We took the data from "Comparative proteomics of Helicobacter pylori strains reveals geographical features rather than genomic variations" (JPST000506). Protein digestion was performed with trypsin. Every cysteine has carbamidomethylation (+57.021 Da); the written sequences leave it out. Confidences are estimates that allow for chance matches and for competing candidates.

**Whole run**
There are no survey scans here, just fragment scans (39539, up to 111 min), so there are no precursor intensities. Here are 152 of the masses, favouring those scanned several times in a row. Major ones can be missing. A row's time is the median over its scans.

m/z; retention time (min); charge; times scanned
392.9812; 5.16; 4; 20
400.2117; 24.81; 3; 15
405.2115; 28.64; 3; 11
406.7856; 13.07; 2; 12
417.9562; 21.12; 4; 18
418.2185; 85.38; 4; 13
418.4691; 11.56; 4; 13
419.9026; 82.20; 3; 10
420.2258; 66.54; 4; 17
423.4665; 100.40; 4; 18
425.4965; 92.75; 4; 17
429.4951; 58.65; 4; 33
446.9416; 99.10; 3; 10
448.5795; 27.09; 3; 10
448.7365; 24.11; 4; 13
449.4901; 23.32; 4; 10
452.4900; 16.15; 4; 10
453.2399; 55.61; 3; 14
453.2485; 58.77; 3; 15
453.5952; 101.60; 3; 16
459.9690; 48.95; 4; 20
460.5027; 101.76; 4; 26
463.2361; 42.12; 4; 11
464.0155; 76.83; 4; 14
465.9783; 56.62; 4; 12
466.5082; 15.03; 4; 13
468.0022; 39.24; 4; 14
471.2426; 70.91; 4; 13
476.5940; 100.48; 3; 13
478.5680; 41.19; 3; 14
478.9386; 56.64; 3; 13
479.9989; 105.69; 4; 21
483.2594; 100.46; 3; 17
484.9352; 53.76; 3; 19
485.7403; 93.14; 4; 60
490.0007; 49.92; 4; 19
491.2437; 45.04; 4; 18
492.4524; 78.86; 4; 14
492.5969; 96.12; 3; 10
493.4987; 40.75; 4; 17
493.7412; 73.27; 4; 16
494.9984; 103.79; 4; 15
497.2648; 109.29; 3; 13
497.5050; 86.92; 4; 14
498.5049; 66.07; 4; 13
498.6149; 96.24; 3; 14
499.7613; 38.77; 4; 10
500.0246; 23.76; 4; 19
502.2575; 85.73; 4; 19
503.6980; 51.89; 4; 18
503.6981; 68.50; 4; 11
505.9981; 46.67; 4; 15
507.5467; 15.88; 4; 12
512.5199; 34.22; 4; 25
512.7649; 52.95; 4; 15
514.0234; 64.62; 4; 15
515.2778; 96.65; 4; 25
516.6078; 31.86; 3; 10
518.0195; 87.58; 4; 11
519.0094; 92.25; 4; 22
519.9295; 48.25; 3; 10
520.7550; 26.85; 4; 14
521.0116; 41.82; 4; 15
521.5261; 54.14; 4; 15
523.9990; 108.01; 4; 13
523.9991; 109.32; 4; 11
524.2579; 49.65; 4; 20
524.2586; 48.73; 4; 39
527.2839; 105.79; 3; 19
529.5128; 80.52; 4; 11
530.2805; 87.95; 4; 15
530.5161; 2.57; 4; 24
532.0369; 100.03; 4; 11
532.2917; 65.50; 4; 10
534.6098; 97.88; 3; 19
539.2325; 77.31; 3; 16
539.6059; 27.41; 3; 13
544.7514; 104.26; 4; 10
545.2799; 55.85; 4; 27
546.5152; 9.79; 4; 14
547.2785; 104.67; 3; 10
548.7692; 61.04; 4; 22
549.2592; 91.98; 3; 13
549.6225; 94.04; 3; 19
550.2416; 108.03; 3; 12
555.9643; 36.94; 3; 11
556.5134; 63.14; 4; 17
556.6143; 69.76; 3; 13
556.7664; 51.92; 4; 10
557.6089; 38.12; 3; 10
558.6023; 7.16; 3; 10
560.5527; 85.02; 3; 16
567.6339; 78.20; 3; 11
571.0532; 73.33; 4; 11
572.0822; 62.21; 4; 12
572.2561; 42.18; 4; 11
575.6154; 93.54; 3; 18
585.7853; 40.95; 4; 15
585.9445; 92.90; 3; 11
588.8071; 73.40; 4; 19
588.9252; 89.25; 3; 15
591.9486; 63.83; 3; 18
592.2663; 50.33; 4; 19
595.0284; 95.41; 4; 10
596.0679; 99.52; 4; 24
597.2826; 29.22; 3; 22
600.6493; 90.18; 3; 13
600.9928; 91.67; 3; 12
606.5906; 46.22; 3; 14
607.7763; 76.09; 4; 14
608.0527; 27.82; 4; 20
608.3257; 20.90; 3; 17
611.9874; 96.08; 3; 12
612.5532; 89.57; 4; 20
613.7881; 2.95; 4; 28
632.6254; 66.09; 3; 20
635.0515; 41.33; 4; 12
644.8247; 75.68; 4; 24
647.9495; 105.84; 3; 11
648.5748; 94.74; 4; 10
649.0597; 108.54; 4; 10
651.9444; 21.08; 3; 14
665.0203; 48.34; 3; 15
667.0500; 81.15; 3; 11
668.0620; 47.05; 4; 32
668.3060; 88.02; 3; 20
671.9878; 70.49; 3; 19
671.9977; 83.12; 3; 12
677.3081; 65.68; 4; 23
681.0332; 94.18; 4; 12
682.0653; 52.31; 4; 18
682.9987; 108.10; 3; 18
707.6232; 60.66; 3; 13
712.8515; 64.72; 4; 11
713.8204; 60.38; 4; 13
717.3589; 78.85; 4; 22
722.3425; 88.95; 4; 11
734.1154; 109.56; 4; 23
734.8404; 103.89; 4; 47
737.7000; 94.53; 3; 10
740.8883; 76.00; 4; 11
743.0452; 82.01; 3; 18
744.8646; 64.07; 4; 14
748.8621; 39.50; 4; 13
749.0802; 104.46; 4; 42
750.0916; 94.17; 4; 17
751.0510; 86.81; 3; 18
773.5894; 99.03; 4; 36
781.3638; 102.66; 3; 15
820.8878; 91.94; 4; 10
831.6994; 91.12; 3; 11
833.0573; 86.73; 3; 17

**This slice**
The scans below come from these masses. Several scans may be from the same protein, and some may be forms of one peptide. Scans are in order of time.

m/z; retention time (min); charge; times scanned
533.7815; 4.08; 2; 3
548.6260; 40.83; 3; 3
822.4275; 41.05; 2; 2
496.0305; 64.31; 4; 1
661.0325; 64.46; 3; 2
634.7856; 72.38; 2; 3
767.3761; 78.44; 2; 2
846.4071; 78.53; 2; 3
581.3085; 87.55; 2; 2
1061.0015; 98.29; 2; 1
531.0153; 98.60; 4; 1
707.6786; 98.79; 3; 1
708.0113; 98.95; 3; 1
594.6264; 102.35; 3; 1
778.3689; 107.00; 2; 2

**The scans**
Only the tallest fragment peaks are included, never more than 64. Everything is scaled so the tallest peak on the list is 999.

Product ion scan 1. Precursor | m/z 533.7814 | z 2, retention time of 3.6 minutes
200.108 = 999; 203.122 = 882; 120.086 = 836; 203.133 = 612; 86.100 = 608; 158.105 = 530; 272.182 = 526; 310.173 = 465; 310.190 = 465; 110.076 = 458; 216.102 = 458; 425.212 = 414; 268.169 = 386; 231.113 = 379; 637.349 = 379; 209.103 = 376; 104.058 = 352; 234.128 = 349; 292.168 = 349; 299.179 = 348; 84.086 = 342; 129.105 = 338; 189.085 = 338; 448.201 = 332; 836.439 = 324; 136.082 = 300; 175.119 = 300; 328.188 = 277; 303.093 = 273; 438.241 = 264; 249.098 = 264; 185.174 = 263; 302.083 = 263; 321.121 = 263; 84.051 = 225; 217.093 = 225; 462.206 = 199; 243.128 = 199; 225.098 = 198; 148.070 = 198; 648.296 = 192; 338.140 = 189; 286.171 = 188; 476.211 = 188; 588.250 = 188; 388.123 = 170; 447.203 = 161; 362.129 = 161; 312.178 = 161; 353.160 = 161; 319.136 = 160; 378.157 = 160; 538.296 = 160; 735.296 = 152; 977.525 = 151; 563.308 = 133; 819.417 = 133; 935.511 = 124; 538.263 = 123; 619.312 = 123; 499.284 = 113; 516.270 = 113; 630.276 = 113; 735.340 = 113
Best hit: MVAQVLDYK, high
Assignments:
mz,ion
203.122,a2
231.113,b2
292.168,y2-H2O
310.173,y2
425.212,y3
538.296,y4
637.349,y5
819.417,y7-NH3
836.439,y7
935.511,y8

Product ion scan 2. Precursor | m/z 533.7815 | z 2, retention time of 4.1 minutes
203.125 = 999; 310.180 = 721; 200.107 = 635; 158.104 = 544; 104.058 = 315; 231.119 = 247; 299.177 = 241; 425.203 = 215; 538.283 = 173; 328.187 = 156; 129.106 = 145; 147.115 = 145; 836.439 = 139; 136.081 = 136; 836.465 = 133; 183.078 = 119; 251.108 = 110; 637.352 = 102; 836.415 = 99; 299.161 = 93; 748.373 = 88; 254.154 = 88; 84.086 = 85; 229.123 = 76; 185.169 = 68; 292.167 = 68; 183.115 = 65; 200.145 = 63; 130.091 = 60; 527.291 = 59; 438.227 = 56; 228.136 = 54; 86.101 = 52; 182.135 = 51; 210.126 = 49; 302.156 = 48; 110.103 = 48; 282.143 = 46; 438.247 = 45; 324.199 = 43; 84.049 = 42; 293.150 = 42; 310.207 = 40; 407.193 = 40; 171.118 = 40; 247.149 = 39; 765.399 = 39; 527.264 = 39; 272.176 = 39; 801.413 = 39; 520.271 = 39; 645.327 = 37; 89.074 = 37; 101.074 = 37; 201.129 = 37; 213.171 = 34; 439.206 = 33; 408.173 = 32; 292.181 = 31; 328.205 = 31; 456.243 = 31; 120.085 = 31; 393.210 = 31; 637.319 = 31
Same precursor as scan 1. Shared peaks include scan 1's b2, y2, y3, y4, y5 and y7.
Best hit: MVAQVLDYK, high
Assignments:
mz,ion
101.074,immonium Q
129.106,y1-H2O
130.091,y1-NH3
147.115,y1
200.107,int. AQ
203.125,a2
228.136,int. QV
229.123,int. LD
231.119,b2
292.167,y2-H2O
293.150,y2-NH3
299.177,int. VAQ
302.156,b3
310.180,y2
328.187,int. VLD
407.193,y3-H2O
408.173,y3-NH3
425.203,y3
456.243,int. QVLD
520.271,y4-H2O
538.283,y4
637.352,y5
748.373,y6-NH3
765.399,y6
836.439,y7

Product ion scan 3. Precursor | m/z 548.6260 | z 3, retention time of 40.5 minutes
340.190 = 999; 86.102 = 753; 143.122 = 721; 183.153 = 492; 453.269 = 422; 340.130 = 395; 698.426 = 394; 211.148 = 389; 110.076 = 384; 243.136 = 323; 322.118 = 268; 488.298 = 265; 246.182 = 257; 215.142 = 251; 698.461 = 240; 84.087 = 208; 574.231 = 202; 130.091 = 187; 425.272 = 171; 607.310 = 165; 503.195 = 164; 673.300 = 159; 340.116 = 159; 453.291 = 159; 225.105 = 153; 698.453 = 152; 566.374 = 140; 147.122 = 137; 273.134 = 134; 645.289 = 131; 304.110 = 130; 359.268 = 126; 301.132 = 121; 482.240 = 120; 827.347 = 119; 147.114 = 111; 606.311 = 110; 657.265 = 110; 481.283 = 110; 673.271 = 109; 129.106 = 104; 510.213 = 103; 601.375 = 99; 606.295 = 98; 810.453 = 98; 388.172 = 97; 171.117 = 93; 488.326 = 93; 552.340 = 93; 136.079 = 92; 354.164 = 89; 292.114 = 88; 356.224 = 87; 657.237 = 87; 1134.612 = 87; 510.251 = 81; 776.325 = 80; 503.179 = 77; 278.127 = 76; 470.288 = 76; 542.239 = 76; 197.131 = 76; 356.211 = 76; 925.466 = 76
Best hit: GLDSHYATTPIEIVK, high
Assignments:
mz,ion
129.106,y1-H2O
130.091,y1-NH3
136.079,immonium Y
143.122,a2
147.114,y1
171.117,b2
246.182,y2
322.118,int. DSH-H2O
340.130,int. DSH
340.190,int. PIE
356.224,int. IEI
359.268,y3
453.269,int. PIEI
470.288,y4-H2O
482.240,a5
488.298,y4
503.195,int. DSHY
510.213,b5
552.340,int. PIEIV
601.375,y5
673.300,b6
698.453,y6
827.347,b8-H2O
1134.612,y10

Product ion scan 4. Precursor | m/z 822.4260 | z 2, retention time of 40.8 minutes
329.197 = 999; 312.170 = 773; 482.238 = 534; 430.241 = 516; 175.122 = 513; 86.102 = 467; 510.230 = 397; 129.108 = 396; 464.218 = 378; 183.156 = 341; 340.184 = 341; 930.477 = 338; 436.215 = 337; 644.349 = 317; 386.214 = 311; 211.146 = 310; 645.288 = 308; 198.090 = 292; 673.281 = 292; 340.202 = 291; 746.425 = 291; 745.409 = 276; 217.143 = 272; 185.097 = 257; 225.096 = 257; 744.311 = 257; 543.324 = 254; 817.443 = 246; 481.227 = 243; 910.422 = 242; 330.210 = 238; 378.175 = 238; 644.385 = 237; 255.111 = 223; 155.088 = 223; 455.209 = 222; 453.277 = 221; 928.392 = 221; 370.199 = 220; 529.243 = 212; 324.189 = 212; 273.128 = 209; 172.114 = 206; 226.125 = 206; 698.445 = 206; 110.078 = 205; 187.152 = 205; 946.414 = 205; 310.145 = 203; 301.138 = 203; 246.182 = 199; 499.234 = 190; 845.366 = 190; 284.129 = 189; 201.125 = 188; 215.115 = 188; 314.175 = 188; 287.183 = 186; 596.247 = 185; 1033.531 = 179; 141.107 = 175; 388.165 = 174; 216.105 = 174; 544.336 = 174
Best hit: GLDSHYATTPIEIVK, medium / GLDSHYATTPVEIIK, very low
Another sequence also explains some of the peaks.
Assignments (best match):
mz,ion
246.182,y2
510.230,b5
645.288,a6
673.281,b6
698.445,y6
744.311,b7
845.366,b8
928.392,b9-H2O
946.414,b9

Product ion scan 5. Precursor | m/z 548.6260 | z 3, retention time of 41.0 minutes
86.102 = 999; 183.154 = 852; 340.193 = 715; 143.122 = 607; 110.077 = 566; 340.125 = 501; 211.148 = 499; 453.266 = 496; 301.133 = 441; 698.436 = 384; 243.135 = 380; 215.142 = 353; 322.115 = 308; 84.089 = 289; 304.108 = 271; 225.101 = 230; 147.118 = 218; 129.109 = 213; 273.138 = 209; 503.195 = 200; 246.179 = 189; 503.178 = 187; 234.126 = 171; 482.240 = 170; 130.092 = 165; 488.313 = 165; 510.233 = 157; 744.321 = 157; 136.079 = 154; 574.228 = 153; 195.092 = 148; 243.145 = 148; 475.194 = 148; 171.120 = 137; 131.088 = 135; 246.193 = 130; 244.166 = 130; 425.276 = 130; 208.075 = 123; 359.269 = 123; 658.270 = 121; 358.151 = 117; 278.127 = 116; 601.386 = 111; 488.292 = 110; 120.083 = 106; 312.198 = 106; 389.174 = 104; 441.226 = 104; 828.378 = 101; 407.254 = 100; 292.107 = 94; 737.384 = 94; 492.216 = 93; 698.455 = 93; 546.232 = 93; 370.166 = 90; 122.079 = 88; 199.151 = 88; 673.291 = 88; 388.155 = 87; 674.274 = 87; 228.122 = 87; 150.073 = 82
The same precursor as scan 3. Recurring here: that scan's b6, y1, y2, y3 and y5.
Best hit: GLDSHYATTPIEIVK, high
Assignments:
mz,ion
143.122,a2
147.118,y1
246.179,y2
359.269,y3
482.240,a5
488.313,y4
492.216,b5-H2O
510.233,b5
601.386,y5
673.291,b6
698.436,y6
737.384,y13^2
744.321,b7

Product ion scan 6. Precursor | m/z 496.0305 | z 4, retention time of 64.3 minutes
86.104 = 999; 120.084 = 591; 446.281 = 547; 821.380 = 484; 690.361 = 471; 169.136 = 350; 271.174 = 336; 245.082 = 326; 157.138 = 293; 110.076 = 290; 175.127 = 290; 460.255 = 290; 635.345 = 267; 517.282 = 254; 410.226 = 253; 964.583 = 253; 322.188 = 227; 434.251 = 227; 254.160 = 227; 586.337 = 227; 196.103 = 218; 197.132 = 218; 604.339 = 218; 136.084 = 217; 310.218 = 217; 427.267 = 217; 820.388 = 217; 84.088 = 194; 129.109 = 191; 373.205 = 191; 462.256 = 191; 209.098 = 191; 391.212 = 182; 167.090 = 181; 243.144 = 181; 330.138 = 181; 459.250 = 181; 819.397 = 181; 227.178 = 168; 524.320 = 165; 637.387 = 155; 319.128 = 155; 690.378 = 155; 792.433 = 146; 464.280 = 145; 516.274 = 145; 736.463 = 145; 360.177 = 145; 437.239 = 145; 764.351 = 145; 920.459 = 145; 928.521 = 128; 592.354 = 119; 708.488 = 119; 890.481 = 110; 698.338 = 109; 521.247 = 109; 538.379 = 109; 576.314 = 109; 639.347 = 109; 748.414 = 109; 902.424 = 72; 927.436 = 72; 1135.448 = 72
Best hit: ALNKPIVLDPVGCSASALR, high
Assignments:
mz,ion
157.138,a2
271.174,a3
410.226,b4-NH3
427.267,b4
446.281,y4
524.320,b5
586.337,y6-H2O
604.339,y6
637.387,b6
736.463,b7
764.351,y7
821.380,y8
890.481,y17-NH3^2
902.424,y9-H2O
920.459,y9
964.583,b9

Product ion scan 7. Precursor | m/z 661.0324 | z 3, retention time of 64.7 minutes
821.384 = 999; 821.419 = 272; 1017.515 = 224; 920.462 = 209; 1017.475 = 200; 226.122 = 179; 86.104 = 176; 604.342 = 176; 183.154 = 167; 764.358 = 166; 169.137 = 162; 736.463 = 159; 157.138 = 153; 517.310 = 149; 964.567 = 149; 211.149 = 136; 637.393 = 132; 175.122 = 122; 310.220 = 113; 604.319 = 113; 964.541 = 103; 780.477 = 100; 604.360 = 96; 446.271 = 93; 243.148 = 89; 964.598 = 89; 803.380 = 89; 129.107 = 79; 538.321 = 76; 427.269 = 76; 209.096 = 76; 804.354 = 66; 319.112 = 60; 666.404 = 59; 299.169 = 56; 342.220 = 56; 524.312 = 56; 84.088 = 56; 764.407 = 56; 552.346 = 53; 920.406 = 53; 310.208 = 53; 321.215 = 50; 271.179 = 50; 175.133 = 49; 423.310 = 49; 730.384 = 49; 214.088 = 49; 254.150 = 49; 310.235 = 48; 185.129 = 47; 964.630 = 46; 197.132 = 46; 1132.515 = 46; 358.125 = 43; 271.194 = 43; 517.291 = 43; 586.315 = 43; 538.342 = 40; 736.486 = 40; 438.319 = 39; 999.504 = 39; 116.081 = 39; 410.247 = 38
Same neutral mass as scan 6, at another charge and at about the same time. The peaks in common include scan 6's b6, b7, b9, y4, y6, y7, y8 and y9.
Best hit: ALNKPIVLDPVGCSASALR, high
Assignments:
mz,ion
157.138,a2
169.137,int. PV-CO
175.122,y1
185.129,b2
197.132,int. PV
243.148,int. NK
254.150,b5-NH3^2
271.179,a3
299.169,b3
310.208,b6-H2O^2
319.112,int. CSA
342.220,y3-NH3
410.247,b4-NH3
427.269,b4
446.271,y4
517.310,y5
524.312,b5
538.321,int. PIVLD
586.315,y6-H2O
604.342,y6
637.393,b6
736.463,b7
764.358,y7
803.380,y8-H2O
804.354,y8-NH3
821.384,y8
920.462,y9
964.598,b9
999.504,y10-H2O
1017.515,y10
1132.515,y11

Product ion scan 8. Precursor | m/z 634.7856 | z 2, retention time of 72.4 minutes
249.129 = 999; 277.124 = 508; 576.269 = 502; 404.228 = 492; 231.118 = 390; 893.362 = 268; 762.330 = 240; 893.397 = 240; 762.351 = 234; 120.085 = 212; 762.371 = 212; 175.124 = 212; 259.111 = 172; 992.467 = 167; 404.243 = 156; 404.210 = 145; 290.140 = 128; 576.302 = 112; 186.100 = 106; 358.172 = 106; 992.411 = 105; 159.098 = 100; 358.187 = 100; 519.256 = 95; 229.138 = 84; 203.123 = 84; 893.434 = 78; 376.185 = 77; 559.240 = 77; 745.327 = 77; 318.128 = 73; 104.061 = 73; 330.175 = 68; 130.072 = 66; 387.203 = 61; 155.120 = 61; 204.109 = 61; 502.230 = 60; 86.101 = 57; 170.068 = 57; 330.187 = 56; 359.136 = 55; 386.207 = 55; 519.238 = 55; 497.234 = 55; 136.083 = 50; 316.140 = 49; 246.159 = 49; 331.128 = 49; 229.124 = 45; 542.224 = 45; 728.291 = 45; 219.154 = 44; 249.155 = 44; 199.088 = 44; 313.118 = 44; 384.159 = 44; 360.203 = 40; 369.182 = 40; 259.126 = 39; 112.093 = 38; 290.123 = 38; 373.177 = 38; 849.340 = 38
Best hit: EFVMWGDGTAR, high
Assignments:
mz,ion
175.124,y1
203.123,int. VM-CO
229.124,y2-NH3
231.118,int. VM
246.159,y2
249.129,a2
259.111,b2-H2O
277.124,b2
318.128,int. MW
330.175,y3-NH3
331.128,int. GDGT
358.172,b3-H2O
359.136,int. WGD
373.177,y7-NH3^2
376.185,b3
386.207,y4-H2O
387.203,y4-NH3
404.228,y4
502.230,y5-NH3
519.256,y5
559.240,y6-NH3
576.269,y6
745.327,y7-NH3
762.351,y7
893.397,y8
992.467,y9

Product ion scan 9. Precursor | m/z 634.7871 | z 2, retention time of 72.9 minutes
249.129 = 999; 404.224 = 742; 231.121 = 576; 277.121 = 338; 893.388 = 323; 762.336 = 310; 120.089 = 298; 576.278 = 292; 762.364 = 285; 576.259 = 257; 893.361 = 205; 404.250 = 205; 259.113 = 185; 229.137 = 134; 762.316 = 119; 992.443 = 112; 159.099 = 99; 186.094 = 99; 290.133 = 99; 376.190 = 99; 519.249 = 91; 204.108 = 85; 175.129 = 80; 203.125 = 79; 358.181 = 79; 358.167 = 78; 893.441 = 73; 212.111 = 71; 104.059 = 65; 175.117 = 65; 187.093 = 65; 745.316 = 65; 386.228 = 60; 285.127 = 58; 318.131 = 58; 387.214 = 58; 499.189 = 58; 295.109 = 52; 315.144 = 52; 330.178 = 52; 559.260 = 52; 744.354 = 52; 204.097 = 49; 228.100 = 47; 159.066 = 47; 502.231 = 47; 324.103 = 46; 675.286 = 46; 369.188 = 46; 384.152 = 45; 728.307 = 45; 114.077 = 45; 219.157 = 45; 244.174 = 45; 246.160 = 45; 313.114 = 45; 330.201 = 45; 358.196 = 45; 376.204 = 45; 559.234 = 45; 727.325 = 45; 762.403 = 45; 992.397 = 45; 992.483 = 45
Same precursor as scan 8. Recurring here: scan 8's b3, y1, y2, y4, y5, y6, y7 and y8.
Best hit: EFVMWGDGTAR, high
Assignments:
mz,ion
175.117,y1
203.125,int. VM-CO
229.137,y2-NH3
231.121,int. VM
246.160,y2
249.129,a2
259.113,b2-H2O
277.121,b2
290.133,int. MW-CO
318.131,int. MW
330.178,y3-NH3
358.181,b3-H2O
376.190,b3
386.228,y4-H2O
387.214,y4-NH3
404.224,y4
502.231,y5-NH3
519.249,y5
559.260,y6-NH3
576.278,y6
675.286,b5-H2O
744.354,y7-H2O
745.316,y7-NH3
762.364,y7
893.388,y8
992.443,y9

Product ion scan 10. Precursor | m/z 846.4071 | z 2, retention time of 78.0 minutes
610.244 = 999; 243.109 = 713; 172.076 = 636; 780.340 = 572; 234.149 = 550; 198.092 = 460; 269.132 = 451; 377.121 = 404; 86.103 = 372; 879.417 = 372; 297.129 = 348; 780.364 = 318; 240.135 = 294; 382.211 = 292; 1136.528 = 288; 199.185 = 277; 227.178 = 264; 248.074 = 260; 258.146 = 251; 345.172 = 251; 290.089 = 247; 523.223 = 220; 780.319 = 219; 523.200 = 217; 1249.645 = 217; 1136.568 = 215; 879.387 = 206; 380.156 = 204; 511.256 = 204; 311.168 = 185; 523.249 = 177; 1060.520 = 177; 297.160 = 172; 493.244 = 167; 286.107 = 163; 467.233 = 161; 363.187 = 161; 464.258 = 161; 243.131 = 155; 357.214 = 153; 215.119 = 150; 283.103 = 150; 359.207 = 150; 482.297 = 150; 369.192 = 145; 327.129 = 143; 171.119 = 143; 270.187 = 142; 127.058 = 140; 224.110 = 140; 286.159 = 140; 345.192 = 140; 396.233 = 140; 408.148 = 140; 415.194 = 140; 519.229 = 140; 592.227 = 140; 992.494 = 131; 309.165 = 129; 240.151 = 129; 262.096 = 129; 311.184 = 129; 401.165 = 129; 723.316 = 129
Best hit: GNAAELGSLVGISCESK, high
Assignments:
mz,ion
172.076,b2
215.119,a3
234.149,y2
240.135,int. LGS-H2O
243.109,b3
258.146,int. LGS
297.129,b4-NH3
345.172,y3-H2O
357.214,int. GSLV
363.187,y3
523.223,y4
592.227,y5-H2O
610.244,y5
723.316,y6
780.364,y7
879.417,y8
992.494,y9
1136.568,y11
1249.645,y12

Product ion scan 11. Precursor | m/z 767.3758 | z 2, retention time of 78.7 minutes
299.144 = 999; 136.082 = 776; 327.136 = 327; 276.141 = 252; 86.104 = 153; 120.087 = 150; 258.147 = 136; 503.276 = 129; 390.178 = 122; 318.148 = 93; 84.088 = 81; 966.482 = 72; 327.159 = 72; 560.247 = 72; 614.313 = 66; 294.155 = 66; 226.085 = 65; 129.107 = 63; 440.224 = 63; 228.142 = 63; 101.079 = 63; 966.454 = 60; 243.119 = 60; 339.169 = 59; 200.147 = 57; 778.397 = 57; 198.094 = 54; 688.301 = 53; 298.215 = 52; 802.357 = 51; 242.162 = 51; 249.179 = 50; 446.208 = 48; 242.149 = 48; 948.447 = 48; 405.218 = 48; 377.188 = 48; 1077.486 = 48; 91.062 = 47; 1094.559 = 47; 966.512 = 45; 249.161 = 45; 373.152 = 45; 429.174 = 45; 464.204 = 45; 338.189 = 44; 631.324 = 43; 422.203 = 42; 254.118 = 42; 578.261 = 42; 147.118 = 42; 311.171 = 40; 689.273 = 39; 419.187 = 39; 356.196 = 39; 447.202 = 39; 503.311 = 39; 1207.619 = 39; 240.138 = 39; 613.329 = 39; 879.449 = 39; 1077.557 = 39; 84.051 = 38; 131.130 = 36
Best hit: YYLQSTFQNIEK, high
Assignments:
mz,ion
147.118,y1
258.147,y2-H2O
299.144,a2
327.136,b2
356.196,int. QNI
390.178,int. FQN
422.203,b3-H2O
440.224,b3
464.204,int. QSTF
503.276,y4
613.329,y5-H2O
614.313,y5-NH3
631.324,y5
778.397,y6
879.449,y7
948.447,y8-H2O
966.482,y8
1077.486,y9-NH3
1094.559,y9
1207.619,y10

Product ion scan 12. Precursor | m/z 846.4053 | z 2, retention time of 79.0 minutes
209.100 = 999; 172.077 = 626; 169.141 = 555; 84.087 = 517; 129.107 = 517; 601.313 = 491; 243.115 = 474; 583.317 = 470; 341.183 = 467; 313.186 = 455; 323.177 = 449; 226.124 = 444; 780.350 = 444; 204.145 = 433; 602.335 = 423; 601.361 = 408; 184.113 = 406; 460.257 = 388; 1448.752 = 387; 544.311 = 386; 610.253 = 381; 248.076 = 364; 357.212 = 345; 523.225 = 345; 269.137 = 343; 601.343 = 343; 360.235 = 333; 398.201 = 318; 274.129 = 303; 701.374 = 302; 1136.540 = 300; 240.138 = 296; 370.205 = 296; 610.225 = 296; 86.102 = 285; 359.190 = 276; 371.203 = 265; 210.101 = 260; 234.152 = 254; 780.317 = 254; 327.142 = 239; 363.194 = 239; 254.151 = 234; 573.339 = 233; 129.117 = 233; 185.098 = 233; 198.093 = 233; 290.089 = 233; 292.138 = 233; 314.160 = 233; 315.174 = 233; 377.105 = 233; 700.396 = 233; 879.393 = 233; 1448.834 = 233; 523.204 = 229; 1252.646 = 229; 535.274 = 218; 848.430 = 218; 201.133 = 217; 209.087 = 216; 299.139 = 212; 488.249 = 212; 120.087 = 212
The same precursor as scan 10. Shared peaks include that scan's b2, b3, y2, y3, y4, y5 and y7.
Best hit: GNAAELGSLVGISCESK, high
Assignments:
mz,ion
129.107,y1-H2O
172.077,b2
234.152,y2
243.115,b3
314.160,b4
363.194,y3
488.249,y9-NH3^2
523.225,y4
610.253,y5
780.350,y7
879.393,y8
1136.540,y11

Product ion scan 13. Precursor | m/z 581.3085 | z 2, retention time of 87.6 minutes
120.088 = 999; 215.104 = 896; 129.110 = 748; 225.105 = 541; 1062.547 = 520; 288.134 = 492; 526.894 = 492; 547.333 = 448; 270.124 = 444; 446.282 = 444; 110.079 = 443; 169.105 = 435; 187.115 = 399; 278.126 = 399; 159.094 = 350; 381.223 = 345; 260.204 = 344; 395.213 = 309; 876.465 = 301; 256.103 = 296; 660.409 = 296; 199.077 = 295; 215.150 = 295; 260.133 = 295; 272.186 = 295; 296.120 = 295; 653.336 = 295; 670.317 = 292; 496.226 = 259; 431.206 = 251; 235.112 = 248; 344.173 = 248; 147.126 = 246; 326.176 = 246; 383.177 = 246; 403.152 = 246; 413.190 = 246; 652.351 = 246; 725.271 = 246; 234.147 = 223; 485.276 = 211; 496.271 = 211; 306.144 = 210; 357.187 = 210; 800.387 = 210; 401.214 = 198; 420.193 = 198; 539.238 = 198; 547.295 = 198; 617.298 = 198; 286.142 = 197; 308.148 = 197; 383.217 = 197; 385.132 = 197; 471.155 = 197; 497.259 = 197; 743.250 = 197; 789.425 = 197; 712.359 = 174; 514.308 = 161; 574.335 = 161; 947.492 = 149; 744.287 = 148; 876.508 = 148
Best hit: VDASEITWLK, high
Assignments:
mz,ion
159.094,immonium W
187.115,a2
215.104,b2
260.204,y2
286.142,b3
401.214,int. ITW
403.152,int. DASE
446.282,y3
514.308,int. ITWL
547.333,y4
660.409,y5
789.425,y6
876.465,y7
947.492,y8
1062.547,y9

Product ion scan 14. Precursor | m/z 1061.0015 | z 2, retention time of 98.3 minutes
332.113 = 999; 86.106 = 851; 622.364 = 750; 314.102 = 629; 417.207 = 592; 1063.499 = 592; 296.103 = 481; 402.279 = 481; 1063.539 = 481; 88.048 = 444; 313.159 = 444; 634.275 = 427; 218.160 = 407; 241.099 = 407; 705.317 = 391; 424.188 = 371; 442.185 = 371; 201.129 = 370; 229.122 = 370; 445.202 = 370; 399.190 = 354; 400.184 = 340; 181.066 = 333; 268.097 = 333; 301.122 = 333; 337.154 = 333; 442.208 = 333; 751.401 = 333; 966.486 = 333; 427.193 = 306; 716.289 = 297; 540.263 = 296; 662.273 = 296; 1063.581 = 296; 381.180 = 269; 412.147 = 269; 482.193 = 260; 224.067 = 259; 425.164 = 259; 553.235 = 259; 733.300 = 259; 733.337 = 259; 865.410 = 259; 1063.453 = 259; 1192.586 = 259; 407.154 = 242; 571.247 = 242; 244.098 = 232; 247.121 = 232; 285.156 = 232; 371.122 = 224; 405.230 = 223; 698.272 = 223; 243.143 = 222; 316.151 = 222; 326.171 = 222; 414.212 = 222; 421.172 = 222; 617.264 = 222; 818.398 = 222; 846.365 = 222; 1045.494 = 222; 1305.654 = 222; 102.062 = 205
Best hit: ESDLLNGSLEPTNEGYALAK, high
Assignments:
mz,ion
201.129,y2-NH3
285.156,int. LNG
314.102,b3-H2O
316.151,int. SDL
332.113,b3
402.279,y4
421.172,int. EGYA
427.193,b4-H2O
445.202,b4
540.263,b5-H2O
622.364,y6
662.273,int. PTNEGY
751.401,y7
865.410,y8
966.486,y9
1045.494,y10-H2O
1063.539,y10
1192.586,y11
1305.654,y12

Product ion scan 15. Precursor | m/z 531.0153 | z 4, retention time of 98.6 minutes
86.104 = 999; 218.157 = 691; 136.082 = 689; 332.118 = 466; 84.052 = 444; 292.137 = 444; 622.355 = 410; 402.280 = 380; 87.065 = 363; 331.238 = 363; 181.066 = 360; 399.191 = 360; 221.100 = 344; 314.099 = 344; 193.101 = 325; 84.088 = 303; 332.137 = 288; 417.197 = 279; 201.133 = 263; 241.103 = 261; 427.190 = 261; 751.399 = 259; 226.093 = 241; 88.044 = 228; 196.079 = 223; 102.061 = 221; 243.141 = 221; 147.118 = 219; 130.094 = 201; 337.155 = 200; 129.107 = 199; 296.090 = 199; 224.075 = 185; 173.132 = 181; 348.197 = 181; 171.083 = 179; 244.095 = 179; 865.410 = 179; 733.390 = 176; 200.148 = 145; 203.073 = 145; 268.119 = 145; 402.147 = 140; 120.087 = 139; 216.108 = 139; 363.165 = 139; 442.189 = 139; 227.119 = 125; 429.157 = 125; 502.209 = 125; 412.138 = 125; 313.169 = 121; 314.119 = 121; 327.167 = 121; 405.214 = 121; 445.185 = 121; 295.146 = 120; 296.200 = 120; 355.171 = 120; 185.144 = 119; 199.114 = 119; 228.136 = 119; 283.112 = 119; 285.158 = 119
Same neutral mass as scan 14, in a different charge state and at about the same time. Shared peaks include scan 14's b3, y4, y6, y7 and y8.
Best hit: ESDLLNGSLEPTNEGYALAK, fairly high
Assignments:
mz,ion
129.107,y1-H2O
147.118,y1
201.133,y2-NH3
218.157,y2
285.158,int. LNG
292.137,int. GYA
314.099,b3-H2O
331.238,y3
332.118,b3
348.197,int. YAL
402.280,y4
405.214,int. GYAL
417.197,a4
427.190,b4-H2O
445.185,b4
622.355,y6
733.390,y7-H2O
751.399,y7
865.410,y8

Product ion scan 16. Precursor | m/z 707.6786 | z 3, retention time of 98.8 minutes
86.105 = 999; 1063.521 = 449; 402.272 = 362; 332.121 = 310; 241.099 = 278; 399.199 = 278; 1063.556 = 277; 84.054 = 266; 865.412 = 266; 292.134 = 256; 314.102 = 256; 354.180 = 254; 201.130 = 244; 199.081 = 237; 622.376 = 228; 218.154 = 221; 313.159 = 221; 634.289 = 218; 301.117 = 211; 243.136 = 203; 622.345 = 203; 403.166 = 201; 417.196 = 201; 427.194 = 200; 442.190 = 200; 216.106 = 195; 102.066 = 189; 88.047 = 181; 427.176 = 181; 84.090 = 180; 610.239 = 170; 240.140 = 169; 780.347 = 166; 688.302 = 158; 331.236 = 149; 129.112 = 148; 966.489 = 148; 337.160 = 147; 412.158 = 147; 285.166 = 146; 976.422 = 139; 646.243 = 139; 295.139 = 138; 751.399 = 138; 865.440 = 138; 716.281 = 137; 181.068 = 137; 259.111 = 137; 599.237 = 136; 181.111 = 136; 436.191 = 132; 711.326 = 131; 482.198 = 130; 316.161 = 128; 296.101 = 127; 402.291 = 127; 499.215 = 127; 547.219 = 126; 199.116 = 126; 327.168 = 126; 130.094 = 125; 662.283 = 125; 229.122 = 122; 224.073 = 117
Same neutral mass as scan 15, in a different charge state and at about the same time. Recurring here: that scan's y2, y3, y4, y6 and y7.
Best hit: ESDLLNGSLEPTNEGYALAK, fairly high
Assignments:
mz,ion
201.130,y2-NH3
218.154,y2
292.134,int. GYA
301.117,int. NEG
314.102,b3-H2O
331.236,y3
402.272,y4
427.176,b4-H2O
442.190,int. EPTN
499.215,int. PTNEG
622.345,y6
662.283,int. PTNEGY
711.326,b7-H2O
751.399,y7
865.440,y8
966.489,y9
1063.556,y10

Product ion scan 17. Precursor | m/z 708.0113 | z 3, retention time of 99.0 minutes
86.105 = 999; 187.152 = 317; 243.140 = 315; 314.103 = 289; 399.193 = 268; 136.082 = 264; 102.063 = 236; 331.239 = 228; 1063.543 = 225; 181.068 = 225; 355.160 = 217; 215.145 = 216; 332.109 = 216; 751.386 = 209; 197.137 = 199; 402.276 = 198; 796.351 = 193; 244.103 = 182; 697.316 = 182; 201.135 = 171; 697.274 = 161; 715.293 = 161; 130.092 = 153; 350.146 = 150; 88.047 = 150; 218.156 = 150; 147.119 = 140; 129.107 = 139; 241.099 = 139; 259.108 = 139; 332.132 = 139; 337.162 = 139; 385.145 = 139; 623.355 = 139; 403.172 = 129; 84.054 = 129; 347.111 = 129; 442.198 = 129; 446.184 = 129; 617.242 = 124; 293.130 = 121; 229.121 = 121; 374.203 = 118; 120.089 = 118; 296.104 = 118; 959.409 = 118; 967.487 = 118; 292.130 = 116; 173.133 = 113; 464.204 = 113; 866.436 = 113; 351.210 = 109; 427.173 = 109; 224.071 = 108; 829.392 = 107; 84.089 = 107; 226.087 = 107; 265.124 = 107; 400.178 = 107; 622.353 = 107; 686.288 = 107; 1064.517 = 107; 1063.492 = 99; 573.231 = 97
Compared with scan 15, this peptide measures about 0.98 Da heavier. The peaks in common include scan 15's b3, y1, y2, y3, y4, y6 and y7.
Best hit: ESDLLNGSLEPTN[Deamidated]EGYALAK, medium
Assignments:
mz,ion
129.107,y1-H2O
130.092,y1-NH3
147.119,y1
218.156,y2
314.103,b3-H2O
331.239,y3
332.109,b3
402.276,y4
427.173,b4-H2O
622.353,y6
751.386,y7
866.436,y8
967.487,y9
1064.517,y10

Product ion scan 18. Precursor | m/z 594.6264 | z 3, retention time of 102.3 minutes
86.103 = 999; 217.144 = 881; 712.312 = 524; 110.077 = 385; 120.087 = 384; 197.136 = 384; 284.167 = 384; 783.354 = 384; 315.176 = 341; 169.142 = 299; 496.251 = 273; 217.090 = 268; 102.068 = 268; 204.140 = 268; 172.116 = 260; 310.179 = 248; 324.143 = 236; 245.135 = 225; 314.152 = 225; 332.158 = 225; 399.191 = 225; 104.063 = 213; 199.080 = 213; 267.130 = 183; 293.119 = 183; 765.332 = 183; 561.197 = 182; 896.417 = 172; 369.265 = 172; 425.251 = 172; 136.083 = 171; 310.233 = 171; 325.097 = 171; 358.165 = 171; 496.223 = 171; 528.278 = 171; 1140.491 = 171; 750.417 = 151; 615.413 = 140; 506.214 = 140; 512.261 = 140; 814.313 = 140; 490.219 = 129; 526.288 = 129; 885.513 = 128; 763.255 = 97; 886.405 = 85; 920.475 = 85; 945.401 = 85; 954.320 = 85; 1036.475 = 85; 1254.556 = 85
Best hit: no peptide assigned

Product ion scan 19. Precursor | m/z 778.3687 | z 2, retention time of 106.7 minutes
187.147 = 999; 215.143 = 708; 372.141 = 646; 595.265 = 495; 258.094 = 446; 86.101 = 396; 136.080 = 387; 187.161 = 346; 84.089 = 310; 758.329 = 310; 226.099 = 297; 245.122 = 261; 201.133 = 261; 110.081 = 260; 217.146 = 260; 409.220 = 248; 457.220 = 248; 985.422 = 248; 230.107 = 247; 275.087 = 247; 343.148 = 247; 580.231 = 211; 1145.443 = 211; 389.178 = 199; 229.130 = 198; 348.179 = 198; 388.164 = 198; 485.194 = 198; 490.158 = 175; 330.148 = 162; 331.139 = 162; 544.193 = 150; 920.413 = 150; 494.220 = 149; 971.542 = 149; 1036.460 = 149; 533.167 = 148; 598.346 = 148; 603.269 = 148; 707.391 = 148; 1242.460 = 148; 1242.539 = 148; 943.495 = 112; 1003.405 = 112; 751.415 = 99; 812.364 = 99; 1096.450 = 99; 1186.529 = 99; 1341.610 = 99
Best hit: TLVPCNLYGEFDK, fairly high
Assignments:
mz,ion
187.147,a2
215.143,b2
245.122,y2-NH3
388.164,int. CNL
409.220,y3
595.265,y5
758.329,y6
943.495,b8-H2O
1242.539,y10
1341.610,y11

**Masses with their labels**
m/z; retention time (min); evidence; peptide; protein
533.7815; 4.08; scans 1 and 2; MVAQVLDYK; a variant or close relative of fcl
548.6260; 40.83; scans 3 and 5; GLDSHYATTPIEIVK; a variant or close relative of thiM
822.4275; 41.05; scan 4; GLDSHYATTPIEIVK (uncertain); a variant or close relative of thiM, if the peptide is right
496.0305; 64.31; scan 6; ALNKPIVLDPVGCSASALR; thiM
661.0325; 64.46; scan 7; ALNKPIVLDPVGCSASALR; thiM
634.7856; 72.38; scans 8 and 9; EFVMWGDGTAR; a variant or close relative of fcl
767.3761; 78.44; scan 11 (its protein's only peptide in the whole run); YYLQSTFQNIEK; Outer membrane protein (A0AB37UX20) (rests on one peptide)
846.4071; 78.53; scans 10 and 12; GNAAELGSLVGISCESK; thiM
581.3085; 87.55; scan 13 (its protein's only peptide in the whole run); VDASEITWLK; HP_0189 (or a close relative) (rests on one peptide)
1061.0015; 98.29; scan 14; ESDLLNGSLEPTNEGYALAK; fcl
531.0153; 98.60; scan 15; ESDLLNGSLEPTNEGYALAK; fcl
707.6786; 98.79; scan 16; ESDLLNGSLEPTNEGYALAK; fcl
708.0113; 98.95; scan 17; ESDLLNGSLEPTN[Deamidated]EGYALAK (uncertain); fcl, if the peptide is right
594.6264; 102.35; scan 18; unknown; -
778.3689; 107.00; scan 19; TLVPCNLYGEFDK; fcl

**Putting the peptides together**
- Scans 1, 2, 8, 9, 14, 15, 16 and 19: 4 peptides of GDP-L-fucose synthase (fcl, A0A1A9H713) or of its close relatives. Scan 17 may belong here too.
- Scans 3, 5, 6, 7, 10 and 12: 3 peptides of Hydroxyethylthiazole kinase (thiM, O25516) or of its close relatives. Scan 4 may belong here too.